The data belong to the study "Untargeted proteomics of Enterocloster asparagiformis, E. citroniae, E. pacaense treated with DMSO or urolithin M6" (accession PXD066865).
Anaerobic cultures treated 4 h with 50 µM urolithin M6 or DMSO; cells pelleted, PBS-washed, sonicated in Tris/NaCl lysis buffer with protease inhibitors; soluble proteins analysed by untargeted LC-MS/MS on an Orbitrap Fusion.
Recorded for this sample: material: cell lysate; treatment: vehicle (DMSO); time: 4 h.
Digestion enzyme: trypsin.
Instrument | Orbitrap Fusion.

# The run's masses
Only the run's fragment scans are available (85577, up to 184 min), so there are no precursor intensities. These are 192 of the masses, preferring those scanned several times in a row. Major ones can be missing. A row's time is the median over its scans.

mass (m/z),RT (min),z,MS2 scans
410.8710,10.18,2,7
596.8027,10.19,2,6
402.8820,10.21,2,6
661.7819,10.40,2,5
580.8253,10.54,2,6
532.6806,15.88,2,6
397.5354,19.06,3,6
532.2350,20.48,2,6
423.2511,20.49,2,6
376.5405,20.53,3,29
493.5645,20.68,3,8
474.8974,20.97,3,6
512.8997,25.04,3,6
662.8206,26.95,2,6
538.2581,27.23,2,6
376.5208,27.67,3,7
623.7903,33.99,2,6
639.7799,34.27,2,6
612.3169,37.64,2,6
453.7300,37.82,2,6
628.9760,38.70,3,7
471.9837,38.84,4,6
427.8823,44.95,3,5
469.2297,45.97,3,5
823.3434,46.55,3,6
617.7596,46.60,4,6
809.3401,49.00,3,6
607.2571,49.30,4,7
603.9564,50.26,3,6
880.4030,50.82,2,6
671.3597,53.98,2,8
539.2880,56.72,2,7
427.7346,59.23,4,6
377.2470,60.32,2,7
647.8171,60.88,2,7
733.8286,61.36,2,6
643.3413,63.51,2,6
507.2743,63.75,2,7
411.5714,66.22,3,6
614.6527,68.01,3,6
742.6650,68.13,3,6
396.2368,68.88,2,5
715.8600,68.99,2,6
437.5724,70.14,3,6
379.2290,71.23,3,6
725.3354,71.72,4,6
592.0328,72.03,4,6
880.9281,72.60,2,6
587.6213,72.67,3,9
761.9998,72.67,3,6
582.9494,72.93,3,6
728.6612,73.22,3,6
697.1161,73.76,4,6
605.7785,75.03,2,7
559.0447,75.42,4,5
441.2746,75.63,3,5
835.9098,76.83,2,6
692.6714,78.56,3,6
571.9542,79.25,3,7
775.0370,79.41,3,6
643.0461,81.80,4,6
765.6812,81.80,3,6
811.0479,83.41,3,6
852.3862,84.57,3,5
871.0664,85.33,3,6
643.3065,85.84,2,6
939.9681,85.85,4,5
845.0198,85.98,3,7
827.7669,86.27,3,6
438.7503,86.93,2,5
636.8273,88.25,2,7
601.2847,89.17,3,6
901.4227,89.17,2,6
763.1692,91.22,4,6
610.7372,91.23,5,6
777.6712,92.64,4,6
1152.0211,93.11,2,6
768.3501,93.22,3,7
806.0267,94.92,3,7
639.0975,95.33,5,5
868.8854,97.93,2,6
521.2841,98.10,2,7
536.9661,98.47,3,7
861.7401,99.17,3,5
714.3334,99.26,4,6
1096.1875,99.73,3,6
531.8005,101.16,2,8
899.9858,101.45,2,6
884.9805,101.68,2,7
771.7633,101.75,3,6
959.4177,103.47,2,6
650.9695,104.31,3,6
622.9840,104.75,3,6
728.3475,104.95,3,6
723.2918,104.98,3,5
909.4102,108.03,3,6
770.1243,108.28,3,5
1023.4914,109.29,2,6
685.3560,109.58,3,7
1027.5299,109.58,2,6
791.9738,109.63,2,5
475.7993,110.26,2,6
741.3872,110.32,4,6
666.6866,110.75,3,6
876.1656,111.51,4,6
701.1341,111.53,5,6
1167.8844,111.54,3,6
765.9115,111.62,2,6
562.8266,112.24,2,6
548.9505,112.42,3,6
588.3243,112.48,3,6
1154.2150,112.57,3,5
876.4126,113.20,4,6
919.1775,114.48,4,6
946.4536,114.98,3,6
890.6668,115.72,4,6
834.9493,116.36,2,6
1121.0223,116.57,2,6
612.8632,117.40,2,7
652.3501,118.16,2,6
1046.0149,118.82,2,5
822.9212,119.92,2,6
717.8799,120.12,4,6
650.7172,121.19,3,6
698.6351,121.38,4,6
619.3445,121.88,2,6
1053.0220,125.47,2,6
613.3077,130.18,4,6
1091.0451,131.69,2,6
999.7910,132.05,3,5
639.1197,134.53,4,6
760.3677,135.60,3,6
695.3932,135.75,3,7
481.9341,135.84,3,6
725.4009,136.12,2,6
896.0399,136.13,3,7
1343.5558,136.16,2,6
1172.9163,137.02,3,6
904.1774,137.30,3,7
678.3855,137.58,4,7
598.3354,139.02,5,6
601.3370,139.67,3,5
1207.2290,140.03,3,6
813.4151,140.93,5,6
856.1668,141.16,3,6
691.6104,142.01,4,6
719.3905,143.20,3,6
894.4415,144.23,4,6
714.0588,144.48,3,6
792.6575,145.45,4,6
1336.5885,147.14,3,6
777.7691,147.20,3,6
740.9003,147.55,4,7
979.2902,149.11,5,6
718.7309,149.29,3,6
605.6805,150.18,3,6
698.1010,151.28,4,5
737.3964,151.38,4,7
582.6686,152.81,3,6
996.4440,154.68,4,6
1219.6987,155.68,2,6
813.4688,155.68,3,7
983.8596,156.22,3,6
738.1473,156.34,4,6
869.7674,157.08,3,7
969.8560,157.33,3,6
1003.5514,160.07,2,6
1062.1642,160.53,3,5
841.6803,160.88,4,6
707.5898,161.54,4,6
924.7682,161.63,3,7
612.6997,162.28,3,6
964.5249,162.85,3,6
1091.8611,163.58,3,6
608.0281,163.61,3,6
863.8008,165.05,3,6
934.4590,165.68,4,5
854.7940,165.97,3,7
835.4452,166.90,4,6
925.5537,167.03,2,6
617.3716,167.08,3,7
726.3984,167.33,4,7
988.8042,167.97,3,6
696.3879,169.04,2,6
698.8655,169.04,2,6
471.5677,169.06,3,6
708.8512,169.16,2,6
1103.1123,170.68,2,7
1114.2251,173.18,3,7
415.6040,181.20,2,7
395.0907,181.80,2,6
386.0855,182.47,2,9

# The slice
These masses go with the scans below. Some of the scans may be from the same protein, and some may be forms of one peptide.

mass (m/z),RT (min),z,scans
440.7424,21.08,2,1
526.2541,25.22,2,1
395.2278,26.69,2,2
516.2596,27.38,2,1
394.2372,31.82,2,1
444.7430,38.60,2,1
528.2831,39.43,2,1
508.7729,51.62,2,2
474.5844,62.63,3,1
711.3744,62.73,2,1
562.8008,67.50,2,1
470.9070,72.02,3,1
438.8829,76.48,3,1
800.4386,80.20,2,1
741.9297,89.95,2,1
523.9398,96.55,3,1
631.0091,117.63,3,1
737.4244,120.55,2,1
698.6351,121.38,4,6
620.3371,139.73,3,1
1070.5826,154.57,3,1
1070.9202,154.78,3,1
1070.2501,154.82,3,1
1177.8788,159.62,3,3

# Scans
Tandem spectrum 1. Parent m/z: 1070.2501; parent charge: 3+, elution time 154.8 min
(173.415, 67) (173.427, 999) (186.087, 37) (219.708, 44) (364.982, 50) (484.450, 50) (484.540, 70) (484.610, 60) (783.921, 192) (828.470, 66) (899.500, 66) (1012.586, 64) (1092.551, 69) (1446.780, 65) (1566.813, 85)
Possible identities:
#1 TIEAFLEVLSSKQPVPGGGGASALAGALGNALGR, 0.60
#2 anything else, 0.40
Identified fragments:
y19++: 783.921
y19: 1566.813
y9: 828.470
y10: 899.500
b13: 1446.780
y11: 1012.586
int GGA: 186.087

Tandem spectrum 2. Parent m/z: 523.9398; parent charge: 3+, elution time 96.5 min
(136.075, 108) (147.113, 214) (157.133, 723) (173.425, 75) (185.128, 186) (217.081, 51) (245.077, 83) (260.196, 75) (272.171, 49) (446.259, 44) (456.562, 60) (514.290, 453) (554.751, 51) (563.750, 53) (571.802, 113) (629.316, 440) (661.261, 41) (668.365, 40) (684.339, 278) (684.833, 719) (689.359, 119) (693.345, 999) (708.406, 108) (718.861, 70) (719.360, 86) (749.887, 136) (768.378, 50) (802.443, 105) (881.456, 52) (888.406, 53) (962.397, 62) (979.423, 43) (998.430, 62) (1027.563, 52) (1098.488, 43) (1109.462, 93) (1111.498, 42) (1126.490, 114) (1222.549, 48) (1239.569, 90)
Possible identities:
#1 ALQDDYRPGFFIK, 0.99
Identified fragments:
y11++: 693.345
a2: 157.133
y11-NH3++: 684.833
y8++: 514.290
y10++: 629.316
y11-H2O++: 684.339
y1: 147.113
b2: 185.128
y12++: 749.887
y9++: 571.802
y6: 708.406
imm. Y: 136.075
y2: 260.196
y8: 1027.563

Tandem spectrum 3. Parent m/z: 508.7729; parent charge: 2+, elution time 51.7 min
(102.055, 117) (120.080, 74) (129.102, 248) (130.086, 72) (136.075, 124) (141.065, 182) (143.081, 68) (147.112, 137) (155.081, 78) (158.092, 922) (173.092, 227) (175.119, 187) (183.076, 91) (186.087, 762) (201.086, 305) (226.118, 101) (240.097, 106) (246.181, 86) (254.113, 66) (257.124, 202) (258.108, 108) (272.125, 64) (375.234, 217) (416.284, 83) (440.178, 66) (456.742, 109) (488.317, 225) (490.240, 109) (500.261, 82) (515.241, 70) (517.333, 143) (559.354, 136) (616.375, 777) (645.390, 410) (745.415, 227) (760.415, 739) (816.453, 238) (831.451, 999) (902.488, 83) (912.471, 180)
Possible identities:
#1 NAADGATGLVK, 0.99
Identified fragments:
y9: 831.451
a2: 158.092
b2: 186.087
y8: 760.415
y7: 645.390
y1-H2O: 129.102
int AT: 173.092
b3: 257.124
y5: 517.333
y1: 147.112
int AAD: 258.108
b3-NH3: 240.097
y2: 246.181
y4: 416.284
y10: 902.488
prec-NH3++: 500.261
int AT-H2O: 155.081
y1-NH3: 130.086
int AA: 143.081
Looks chimeric with: EAAEGAITVR [z=2] - y1 175.119, b2 201.086, b3 272.125, y3 375.234, y4 488.317, y5 559.354, y6 616.375, y7 745.415, y8 816.453

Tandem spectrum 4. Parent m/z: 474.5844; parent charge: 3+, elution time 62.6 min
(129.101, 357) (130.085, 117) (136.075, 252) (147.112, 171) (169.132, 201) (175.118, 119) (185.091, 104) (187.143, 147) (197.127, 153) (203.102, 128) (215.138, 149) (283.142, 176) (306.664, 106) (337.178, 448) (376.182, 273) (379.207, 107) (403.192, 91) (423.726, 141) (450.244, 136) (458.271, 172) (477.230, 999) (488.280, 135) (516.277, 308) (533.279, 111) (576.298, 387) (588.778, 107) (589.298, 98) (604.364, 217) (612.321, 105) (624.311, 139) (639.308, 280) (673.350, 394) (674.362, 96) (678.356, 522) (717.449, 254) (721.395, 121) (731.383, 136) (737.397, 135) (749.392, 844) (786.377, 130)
Possible identities:
#1 AGLHALDAPVTGGDK, 0.99
Identified fragments:
y5: 477.230
b8: 749.392
b7: 678.356
y7++: 337.178
y7: 673.350
y6: 576.298
y1-H2O: 129.101
y4: 376.182
int PV-CO: 169.132
y1: 147.112
int PV: 197.127
b9++: 423.726
b8-H2O: 731.383
b5: 450.244
a8: 721.395
y1-NH3: 130.085
b4: 379.207

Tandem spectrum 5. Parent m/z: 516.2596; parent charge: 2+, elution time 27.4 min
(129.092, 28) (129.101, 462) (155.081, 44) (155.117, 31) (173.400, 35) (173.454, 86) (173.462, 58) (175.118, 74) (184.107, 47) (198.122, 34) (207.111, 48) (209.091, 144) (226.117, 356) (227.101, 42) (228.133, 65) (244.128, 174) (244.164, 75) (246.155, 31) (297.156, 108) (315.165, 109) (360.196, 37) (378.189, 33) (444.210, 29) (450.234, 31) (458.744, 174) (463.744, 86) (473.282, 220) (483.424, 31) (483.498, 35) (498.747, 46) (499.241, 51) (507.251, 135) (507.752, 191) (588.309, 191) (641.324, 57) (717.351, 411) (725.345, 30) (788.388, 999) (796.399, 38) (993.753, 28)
Possible identities:
#1 DKAEDLNAR, 0.99
Identified fragments:
y7: 788.388
y6: 717.351
b2-H2O: 226.117
y4: 473.282
y5: 588.309
b2: 244.128
y8++: 458.744
prec-H2O++: 507.251
b3: 315.165
b3-H2O: 297.156
y1: 175.118
int LN: 228.133
b2-NH3: 227.101
y3: 360.196
y8-NH3++: 450.234
y2: 246.155
b4: 444.210

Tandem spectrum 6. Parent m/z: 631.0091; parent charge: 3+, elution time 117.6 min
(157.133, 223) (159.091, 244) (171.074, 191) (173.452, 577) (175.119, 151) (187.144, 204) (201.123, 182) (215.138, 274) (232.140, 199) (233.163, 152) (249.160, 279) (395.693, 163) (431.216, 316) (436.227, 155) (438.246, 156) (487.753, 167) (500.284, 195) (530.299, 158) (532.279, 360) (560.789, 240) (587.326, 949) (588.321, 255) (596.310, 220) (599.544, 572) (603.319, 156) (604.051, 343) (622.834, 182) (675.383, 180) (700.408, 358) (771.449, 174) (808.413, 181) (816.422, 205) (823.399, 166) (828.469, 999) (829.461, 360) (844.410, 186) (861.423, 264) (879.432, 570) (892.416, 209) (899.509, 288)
Possible identities:
#1 QPVPGGGGASALAGALGNALGR, 0.90
Identified fragments:
y9: 828.469
y6: 587.326
b11: 879.432
y7: 700.408
y10: 899.509
b11-H2O: 861.423
y21+++: 588.321
y2: 232.140
y8: 771.449
y5: 530.299
y1: 175.119

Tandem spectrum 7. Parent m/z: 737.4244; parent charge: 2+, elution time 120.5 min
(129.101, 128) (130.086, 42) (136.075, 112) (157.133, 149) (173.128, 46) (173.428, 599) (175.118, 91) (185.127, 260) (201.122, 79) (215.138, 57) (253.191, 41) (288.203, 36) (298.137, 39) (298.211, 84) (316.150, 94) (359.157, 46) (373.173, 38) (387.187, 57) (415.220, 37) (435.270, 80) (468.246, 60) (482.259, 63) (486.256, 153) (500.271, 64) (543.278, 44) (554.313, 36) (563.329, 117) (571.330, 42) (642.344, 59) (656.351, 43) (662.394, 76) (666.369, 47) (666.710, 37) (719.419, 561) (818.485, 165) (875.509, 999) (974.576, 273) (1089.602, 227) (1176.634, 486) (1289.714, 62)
Possible identities:
#1 LAISDVGVGVQFIR, 0.99
Identified fragments:
y8: 875.509
y6: 719.419
y11: 1176.634
y9: 974.576
b2: 185.127
y10: 1089.602
y7: 818.485
a2: 157.133
y4: 563.329
int ISD: 316.150
y1: 175.118
b3: 298.211
y3: 435.270
int IS: 201.122
y5: 662.394
b5: 500.271
b5-H2O: 482.259
y12: 1289.714
int AISD: 387.187
int IS-CO: 173.128
int SDVG: 359.157
b7: 656.351
int ISD-H2O: 298.137
int ISDV: 415.220
y2: 288.203

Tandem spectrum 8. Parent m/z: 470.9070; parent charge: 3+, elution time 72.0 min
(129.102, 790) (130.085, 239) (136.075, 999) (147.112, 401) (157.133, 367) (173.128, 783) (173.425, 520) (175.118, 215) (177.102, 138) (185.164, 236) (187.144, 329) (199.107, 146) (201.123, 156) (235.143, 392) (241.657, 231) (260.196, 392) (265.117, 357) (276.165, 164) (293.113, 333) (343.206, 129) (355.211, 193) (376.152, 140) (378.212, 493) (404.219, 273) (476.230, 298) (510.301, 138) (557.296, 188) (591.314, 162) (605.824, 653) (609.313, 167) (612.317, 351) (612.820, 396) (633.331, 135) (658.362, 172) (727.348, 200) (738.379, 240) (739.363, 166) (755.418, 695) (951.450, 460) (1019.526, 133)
Possible identities:
#1 VYEYTPGFVHAK, 0.90
Identified fragments:
imm. Y: 136.075
y1-H2O: 129.102
y7: 755.418
y7++: 378.212
y1: 147.112
a2: 235.143
y1-NH3: 130.085
y3: 355.211
y6: 658.362
int PGFVHA: 609.313
y2-NH3: 201.123
y9: 1019.526

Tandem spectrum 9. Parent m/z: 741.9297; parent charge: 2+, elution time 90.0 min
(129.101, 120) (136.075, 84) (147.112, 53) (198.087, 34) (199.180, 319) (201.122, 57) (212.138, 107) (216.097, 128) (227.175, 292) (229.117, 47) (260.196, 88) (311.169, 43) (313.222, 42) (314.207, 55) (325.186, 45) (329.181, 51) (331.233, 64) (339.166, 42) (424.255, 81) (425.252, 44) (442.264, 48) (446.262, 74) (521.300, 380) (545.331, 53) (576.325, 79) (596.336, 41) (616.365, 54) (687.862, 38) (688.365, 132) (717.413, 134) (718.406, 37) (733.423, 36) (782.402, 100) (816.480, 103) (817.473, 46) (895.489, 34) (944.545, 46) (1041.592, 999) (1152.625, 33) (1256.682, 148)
Possible identities:
#1 ILSQPQVTAVADIK, 0.99
Identified fragments:
y10: 1041.592
y10++: 521.300
a2: 199.180
b2: 227.175
y12: 1256.682
y7: 717.413
int SQ: 216.097
y1-H2O: 129.101
y8: 816.480
y2: 260.196
b4-H2O: 424.255
y11-H2O++: 576.325
y4: 446.262
int LS: 201.122
b3: 314.207
y6: 616.365
y5: 545.331
y1: 147.112
int LSQ: 329.181
b4: 442.264
int DI: 229.117
y9: 944.545
int PQV: 325.186
int LSQ-H2O: 311.169
int PQVTAV: 596.336
prec-NH3++: 733.423
int SQ-H2O: 198.087
y11-NH3: 1152.625

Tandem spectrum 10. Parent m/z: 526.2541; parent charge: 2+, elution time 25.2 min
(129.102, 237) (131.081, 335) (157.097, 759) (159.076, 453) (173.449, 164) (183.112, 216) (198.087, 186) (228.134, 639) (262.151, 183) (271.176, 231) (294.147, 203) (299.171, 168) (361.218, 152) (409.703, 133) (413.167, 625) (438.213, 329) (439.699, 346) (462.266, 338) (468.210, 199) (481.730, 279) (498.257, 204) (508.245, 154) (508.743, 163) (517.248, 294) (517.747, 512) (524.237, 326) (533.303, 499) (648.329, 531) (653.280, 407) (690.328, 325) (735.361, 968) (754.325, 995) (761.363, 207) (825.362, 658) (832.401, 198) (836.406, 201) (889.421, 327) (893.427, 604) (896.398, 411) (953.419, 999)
Possible identities:
#1 ASGTSDATVSR, 0.99
Identified fragments:
y7: 735.361
y9: 893.427
y6: 648.329
y5: 533.303
b2: 159.076
y4: 462.266
a2: 131.081
y9-H2O++: 438.213
prec-H2O++: 517.248
y10-H2O++: 481.730
y8: 836.406
b3-H2O: 198.087
y2: 262.151
y3: 361.218
y8-H2O++: 409.703
Looks chimeric with: VGAATETEM(+15.99)K [z=2] - b2 157.097, b3 228.134, y2 294.147, b4 299.171, y4 524.237, y5 653.280, y6 754.325, y7 825.362, y8 896.398, y9 953.419

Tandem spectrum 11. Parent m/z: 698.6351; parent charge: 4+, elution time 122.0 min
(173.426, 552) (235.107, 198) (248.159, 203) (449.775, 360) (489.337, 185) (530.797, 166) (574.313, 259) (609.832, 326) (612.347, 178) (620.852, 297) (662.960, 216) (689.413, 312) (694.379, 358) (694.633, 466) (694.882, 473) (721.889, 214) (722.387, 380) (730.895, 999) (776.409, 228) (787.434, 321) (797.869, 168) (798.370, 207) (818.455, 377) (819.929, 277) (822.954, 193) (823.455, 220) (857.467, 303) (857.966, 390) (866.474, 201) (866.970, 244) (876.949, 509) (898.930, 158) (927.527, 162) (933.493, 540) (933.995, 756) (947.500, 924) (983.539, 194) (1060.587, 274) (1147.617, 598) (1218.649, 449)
Possible identities: unassigned

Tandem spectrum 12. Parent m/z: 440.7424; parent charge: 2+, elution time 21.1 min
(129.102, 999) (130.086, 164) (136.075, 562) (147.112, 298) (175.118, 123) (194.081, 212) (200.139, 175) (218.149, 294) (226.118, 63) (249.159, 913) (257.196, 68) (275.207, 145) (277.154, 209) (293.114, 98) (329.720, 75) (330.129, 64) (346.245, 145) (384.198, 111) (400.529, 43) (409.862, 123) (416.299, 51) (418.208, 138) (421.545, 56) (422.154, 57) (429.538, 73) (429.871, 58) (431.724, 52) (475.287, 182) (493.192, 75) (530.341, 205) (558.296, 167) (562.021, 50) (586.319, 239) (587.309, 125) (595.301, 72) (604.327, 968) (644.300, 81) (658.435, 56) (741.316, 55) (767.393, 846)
Possible identities:
#1 IYEEAKK, 0.99
Identified fragments:
y1-H2O: 129.102
y5: 604.327
a2: 249.159
y6: 767.393
imm. Y: 136.075
y1: 147.112
y5-H2O: 586.319
b2: 277.154
y4: 475.287
int AK: 200.139
y1-NH3: 130.086
y3: 346.245
y2: 275.207
y5-NH3: 587.309
y6++: 384.198
int YE: 293.114
int YEEA: 493.192
y2-H2O: 257.196
int EEA: 330.129
int YEE: 422.154

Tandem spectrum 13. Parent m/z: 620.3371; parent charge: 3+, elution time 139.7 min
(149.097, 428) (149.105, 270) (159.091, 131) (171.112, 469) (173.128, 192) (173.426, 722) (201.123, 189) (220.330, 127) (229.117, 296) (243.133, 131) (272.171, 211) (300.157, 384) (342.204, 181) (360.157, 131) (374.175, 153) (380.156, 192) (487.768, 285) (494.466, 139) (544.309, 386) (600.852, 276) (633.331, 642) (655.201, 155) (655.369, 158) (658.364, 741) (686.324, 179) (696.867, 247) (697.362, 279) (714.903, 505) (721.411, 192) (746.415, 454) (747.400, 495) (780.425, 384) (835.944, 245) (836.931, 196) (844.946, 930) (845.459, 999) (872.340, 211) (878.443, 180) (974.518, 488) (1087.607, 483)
Possible identities:
#1 AVEMLDILEVLGEKGSR, 0.99
Identified fragments:
y15++: 844.946
y12++: 658.364
y6: 633.331
y13++: 714.903
y9: 974.518
y10: 1087.607
b2: 171.112
y7: 746.415
y10++: 544.309
b3: 300.157
y14++: 780.425
int VE: 229.117
y9++: 487.768
y11++: 600.852
y15-H2O++: 835.944
int VE-CO: 201.123
int LDI: 342.204
int EML: 374.175
int LE: 243.133
int VEM: 360.157

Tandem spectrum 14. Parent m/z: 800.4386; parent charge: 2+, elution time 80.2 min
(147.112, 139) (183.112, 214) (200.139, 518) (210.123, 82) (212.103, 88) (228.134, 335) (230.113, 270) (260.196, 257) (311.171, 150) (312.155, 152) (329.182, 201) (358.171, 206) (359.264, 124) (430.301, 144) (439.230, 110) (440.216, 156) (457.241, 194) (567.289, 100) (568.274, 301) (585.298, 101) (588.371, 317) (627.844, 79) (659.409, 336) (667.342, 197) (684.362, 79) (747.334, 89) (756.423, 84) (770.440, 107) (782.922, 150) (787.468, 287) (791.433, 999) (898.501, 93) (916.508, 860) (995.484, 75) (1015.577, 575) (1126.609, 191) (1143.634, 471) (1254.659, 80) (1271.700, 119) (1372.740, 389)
Possible identities:
#1 QVTQQVEQAGTAVLK, 0.99
Identified fragments:
prec-H2O++: 791.433
y9: 916.508
y10: 1015.577
a2: 200.139
y11: 1143.634
y13: 1372.740
y7: 659.409
b2: 228.134
y6: 588.371
b5-NH3: 568.274
y8: 787.468
int TQ: 230.113
y2: 260.196
int TQQ: 358.171
b3: 329.182
b6-NH3: 667.342
b4: 457.241
y11-NH3: 1126.609
b4-NH3: 440.216
b3-NH3: 312.155
b3-H2O: 311.171
y4: 430.301
y1: 147.112
y3: 359.264
y12: 1271.700
b4-H2O: 439.230
y8-NH3: 770.440
b5: 585.298
b5-H2O: 567.289
y9-H2O: 898.501
int TQ-H2O: 212.103
b2-H2O: 210.123
y12-NH3: 1254.659
b6: 684.362
b9-NH3: 995.484

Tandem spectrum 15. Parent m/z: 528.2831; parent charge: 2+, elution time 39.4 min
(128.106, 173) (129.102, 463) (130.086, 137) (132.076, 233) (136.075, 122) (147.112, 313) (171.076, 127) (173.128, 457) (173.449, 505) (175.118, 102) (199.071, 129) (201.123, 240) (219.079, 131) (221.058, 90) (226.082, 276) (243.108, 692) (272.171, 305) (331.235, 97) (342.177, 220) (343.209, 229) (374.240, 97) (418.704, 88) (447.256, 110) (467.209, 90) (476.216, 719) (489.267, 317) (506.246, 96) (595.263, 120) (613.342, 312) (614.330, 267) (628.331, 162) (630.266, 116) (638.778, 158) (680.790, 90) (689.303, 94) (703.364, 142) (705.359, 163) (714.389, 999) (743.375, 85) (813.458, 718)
Possible identities:
#1 NQVTGNVPAR, 0.99
Identified fragments:
y7: 714.389
y8: 813.458
b2: 243.108
y6: 613.342
b2-NH3: 226.082
y3: 343.209
b3: 342.177
y1: 175.118

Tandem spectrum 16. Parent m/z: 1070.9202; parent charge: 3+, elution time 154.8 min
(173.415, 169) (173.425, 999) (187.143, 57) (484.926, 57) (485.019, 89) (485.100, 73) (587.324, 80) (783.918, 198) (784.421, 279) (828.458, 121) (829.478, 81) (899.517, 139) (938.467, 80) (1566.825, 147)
Possible identities:
#1 TIEAFLEVLSSKQPVPGGGGASALAGALGNALGR selected as M+2, 0.60
#2 anything else, 0.40
Identified fragments:
y19++ 13C: 784.421
y19++: 783.918
y19: 1566.825
y10: 899.517
y9: 828.458
y6: 587.324
a2: 187.143

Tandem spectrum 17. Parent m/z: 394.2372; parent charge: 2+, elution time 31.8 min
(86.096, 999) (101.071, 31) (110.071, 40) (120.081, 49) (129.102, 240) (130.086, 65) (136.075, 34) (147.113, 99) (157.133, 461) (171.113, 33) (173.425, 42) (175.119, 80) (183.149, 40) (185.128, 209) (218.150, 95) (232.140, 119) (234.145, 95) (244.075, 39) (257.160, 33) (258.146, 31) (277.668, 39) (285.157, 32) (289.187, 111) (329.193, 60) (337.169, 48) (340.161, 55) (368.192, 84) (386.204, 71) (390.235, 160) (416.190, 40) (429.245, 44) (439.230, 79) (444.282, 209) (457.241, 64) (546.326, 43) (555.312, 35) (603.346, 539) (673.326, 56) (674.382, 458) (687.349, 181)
Possible identities:
#1 IAGGVTAAK, 0.99
Identified fragments:
imm. L/I: 86.096
y7: 603.346
a2: 157.133
y8: 674.382
y1-H2O: 129.102
b2: 185.128
y4: 390.235
y3: 289.187
y1: 147.113
y2: 218.150
y1-NH3: 130.086
y6: 546.326
int AGGV: 285.157
int GVT: 258.146

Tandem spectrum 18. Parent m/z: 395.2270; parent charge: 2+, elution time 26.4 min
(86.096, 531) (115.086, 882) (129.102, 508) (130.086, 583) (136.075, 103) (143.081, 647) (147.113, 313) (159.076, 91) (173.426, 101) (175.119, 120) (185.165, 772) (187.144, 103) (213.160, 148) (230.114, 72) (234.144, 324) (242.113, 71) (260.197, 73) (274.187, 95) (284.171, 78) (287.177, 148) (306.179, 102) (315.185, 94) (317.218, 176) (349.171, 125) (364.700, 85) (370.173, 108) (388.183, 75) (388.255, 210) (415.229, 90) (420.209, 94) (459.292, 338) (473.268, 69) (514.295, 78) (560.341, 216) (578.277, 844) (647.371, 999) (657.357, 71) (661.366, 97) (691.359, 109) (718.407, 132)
Possible identities:
#1 AASTAAGIK, 0.99
Identified fragments:
y7: 647.371
a2: 115.086
b2: 143.081
y1-NH3: 130.086
imm. L/I: 86.096
y1-H2O: 129.102
y5: 459.292
y1: 147.113
y6: 560.341
y4: 388.255
y3: 317.218
y8: 718.407
y7-H2O++: 315.185
int AS: 159.076
y2: 260.197
b3: 230.114
Looks chimeric with: VISAADSK [z=2] - b2 213.160, y2 234.144, y3 349.171, y4 420.209, y6 578.277, y7 691.359

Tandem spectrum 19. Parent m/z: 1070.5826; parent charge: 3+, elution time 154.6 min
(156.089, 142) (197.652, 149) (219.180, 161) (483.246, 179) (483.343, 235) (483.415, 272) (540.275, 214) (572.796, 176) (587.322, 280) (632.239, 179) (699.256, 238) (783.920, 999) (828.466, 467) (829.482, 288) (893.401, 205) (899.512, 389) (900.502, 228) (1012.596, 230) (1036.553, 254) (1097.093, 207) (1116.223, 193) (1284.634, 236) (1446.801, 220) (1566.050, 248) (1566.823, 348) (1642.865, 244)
Possible identities:
#1 TIEAFLEVLSSKQPVPGGGGASALAGALGNALGR selected as M+1, 0.60
#2 anything else, 0.40
Identified fragments:
y19++: 783.920
y9: 828.466
y10: 899.512
y19: 1566.823
y6: 587.322
y11: 1012.596
b13: 1446.801
y25++: 1097.093

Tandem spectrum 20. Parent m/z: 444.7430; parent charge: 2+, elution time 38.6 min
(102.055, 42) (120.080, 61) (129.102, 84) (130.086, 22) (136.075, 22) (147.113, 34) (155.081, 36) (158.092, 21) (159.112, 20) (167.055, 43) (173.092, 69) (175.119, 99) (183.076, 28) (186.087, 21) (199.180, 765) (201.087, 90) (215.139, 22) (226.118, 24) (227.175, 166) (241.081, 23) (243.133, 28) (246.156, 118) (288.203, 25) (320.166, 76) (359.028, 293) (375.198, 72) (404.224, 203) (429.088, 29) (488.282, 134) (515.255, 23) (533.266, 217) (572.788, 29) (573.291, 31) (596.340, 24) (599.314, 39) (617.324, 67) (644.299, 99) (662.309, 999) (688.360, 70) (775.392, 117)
Possible identities:
#1 LIEEGTAR, 0.99
Identified fragments:
y6: 662.309
a2: 199.180
y5: 533.266
y4: 404.224
b2: 227.175
y2: 246.156
y7: 775.392
y6-H2O: 644.299
y1: 175.119
int TA: 173.092
imm. E: 102.055
int TA-H2O: 155.081
int IE: 243.133
y5-H2O: 515.255
int IE-CO: 215.139
y1-NH3: 158.092

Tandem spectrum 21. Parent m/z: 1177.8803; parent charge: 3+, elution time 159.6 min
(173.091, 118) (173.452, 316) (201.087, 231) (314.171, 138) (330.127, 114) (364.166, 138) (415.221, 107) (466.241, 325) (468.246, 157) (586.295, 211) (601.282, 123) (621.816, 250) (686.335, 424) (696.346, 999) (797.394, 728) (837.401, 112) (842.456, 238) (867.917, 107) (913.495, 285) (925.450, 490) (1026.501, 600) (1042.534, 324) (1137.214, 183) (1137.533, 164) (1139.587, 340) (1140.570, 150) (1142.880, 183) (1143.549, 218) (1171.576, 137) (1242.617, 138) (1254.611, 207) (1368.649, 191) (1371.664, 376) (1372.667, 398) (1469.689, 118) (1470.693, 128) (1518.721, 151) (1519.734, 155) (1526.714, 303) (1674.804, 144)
Possible identities: unassigned

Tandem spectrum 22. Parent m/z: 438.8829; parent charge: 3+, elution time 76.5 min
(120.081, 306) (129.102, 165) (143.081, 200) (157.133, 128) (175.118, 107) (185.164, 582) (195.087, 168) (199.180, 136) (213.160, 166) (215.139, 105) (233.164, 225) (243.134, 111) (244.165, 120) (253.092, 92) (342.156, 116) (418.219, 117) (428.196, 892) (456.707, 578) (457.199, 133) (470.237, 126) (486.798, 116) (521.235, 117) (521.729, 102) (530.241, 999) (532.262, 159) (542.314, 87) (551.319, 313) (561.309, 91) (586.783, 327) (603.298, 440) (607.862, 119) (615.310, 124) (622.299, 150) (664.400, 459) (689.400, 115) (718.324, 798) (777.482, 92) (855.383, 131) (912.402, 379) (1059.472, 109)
Possible identities:
#1 AAIFGHDANWGR, 0.99
Identified fragments:
y9++: 530.241
y7++: 428.196
y6: 718.324
y8++: 456.707
y5: 603.298
y8: 912.402
y10++: 586.783
imm. F: 120.081
b2: 143.081
int GH: 195.087
y4: 532.262
y11++: 622.299
y7: 855.383
y9-H2O++: 521.235
y3: 418.219
int FGH: 342.156
y9: 1059.472
y1: 175.118
y9-NH3++: 521.729
int HD: 253.092

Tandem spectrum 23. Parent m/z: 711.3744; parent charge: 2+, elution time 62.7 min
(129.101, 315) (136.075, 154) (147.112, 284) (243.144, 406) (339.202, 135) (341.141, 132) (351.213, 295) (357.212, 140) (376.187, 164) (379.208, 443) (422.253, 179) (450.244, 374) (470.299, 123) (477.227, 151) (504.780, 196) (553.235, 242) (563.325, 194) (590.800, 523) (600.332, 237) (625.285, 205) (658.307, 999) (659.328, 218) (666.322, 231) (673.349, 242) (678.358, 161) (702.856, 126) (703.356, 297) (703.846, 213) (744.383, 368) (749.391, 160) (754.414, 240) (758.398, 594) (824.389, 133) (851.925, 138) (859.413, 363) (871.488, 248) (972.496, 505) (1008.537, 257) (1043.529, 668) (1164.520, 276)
The same neutral mass as scan 4, at another charge and at about the same time. Recurring here: that scan's b4, b5, b7, b8, y1, y4, y5 and y7.
Possible identities:
#1 AGLHALDAPVTGGDK, 0.99
Identified fragments:
y11: 1043.529
y12++: 590.800
y10: 972.496
b4: 379.208
b5: 450.244
y8: 744.383
y9: 859.413
y1-H2O: 129.101
a4: 351.213
y1: 147.112
y7: 673.349
b6: 563.325
a5: 422.253
y4: 376.187
b7: 678.358
b8: 749.391
y5: 477.227
prec-NH3++: 702.856

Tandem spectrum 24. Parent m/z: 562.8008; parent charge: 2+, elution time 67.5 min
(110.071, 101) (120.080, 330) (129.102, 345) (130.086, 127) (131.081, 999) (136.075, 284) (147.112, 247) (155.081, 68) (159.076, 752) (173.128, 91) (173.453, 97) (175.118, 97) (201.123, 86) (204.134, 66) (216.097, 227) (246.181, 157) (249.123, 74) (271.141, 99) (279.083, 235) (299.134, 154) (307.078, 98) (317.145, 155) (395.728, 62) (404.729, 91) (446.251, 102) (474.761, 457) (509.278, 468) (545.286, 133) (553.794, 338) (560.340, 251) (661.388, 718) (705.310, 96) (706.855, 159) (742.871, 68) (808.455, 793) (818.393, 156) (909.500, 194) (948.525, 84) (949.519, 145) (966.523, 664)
Possible identities:
#1 SAGTFTSNIVK, 0.65
#2 SAGTFTTNVVK, 0.30
The evidence is split between these peptides.
Identified fragments (first sequence):
a2: 131.081
y7: 808.455
b2: 159.076
y6: 661.388
y9: 966.523
y9-H2O++: 474.761
y1-H2O: 129.102
prec-H2O++: 553.794
imm. F: 120.080
y5: 560.340
y1: 147.112
b3: 216.097
y8: 909.500
y2: 246.181
b4: 317.145
b4-H2O: 299.134
y1-NH3: 130.086
y8-H2O++: 446.251
y7++: 404.729
int TF: 249.123
y7-H2O++: 395.728

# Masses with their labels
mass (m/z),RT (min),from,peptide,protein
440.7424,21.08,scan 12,IYEEAKK,3-hydroxyisobutyrate dehydrogenase/2-hydroxy-3-oxopropionate reductase (A0ABV2G3L7)
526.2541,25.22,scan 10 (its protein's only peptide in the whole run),ASGTSDATVSR,DNA-binding MurR/RpiR family transcriptional regulator (A0A3E2VQ82) (rests on one peptide)
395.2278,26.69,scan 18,AASTAAGIK,argJ
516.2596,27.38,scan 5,DKAEDLNAR,Formiminotetrahydrofolate cyclodeaminase (A0A3E2VQ89)
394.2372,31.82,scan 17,IAGGVTAAK,argJ
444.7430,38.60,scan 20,LIEEGTAR,Formiminotetrahydrofolate cyclodeaminase (A0A3E2VQ89)
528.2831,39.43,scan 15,NQVTGNVPAR,argJ
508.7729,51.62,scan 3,NAADGATGLVK,SHOCT domain-containing protein (A0AA41FL00)
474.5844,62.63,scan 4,AGLHALDAPVTGGDK,3-hydroxyisobutyrate dehydrogenase/2-hydroxy-3-oxopropionate reductase (A0ABV2G3L7)
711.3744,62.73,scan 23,AGLHALDAPVTGGDK,3-hydroxyisobutyrate dehydrogenase/2-hydroxy-3-oxopropionate reductase (A0ABV2G3L7)
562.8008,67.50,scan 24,SAGTFTSNIVK (uncertain),"argJ, if the peptide is right"
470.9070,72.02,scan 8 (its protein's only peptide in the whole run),VYEYTPGFVHAK,Cardiolipin synthase (C0D919) (rests on one peptide)
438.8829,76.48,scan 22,AAIFGHDANWGR,argJ
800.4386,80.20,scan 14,QVTQQVEQAGTAVLK,SHOCT domain-containing protein (A0AA41FL00)
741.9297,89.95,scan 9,ILSQPQVTAVADIK,argJ
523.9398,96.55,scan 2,ALQDDYRPGFFIK,3-hydroxyisobutyrate dehydrogenase/2-hydroxy-3-oxopropionate reductase (A0ABV2G3L7)
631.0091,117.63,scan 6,QPVPGGGGASALAGALGNALGR,Formiminotetrahydrofolate cyclodeaminase (A0A3E2VQ89)
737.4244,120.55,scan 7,LAISDVGVGVQFIR,Formiminotetrahydrofolate cyclodeaminase (A0A3E2VQ89)
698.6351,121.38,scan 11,unknown,-
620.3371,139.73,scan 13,AVEMLDILEVLGEKGSR,Formiminotetrahydrofolate cyclodeaminase (A0A3E2VQ89)
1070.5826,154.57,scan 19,TIEAFLEVLSSKQPVPGGGGASALAGALGNALGR selected as M+1 (uncertain),"Formiminotetrahydrofolate cyclodeaminase (A0A3E2VQ89), if the peptide is right"
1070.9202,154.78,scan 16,TIEAFLEVLSSKQPVPGGGGASALAGALGNALGR selected as M+2 (uncertain),"Formiminotetrahydrofolate cyclodeaminase (A0A3E2VQ89), if the peptide is right"
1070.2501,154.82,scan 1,TIEAFLEVLSSKQPVPGGGGASALAGALGNALGR (uncertain),"Formiminotetrahydrofolate cyclodeaminase (A0A3E2VQ89), if the peptide is right"
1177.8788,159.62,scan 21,unknown,-

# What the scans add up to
- Scans 2, 4, 12 and 23: 3 peptides of 3-hydroxyisobutyrate dehydrogenase/2-hydroxy-3-oxopropionate reductase (ABID13_004550, A0ABV2G3L7, Enterocloster citroniae). These scans cover residues 105-126 and 223-235 of its 287 residues.
- Scans 3 and 14: 2 peptides of SHOCT domain-containing protein (ABID13_003518, A0AA41FL00, Enterocloster citroniae). These scans cover residues 9-19 and 156-170 of its 246 residues.
- Scans 5, 6, 7, 13 and 20: 5 peptides of Formiminotetrahydrofolate cyclodeaminase (ABID13_003440, A0A3E2VQ89, Enterocloster citroniae). These scans cover residues 18-39, 125-155, 176-184 and 188-195 of its 208 residues. Scans 1, 16 and 19 may belong here too.
- Scans 9, 15, 17, 18 and 22: 5 peptides of Arginine biosynthesis bifunctional protein ArgJ (argJ, A0A3E2VJ23, Enterocloster citroniae). These scans cover residues 11-19, 23-31, 68-77, 317-328 and 375-388 of its 414 residues. Scan 24 may belong here too.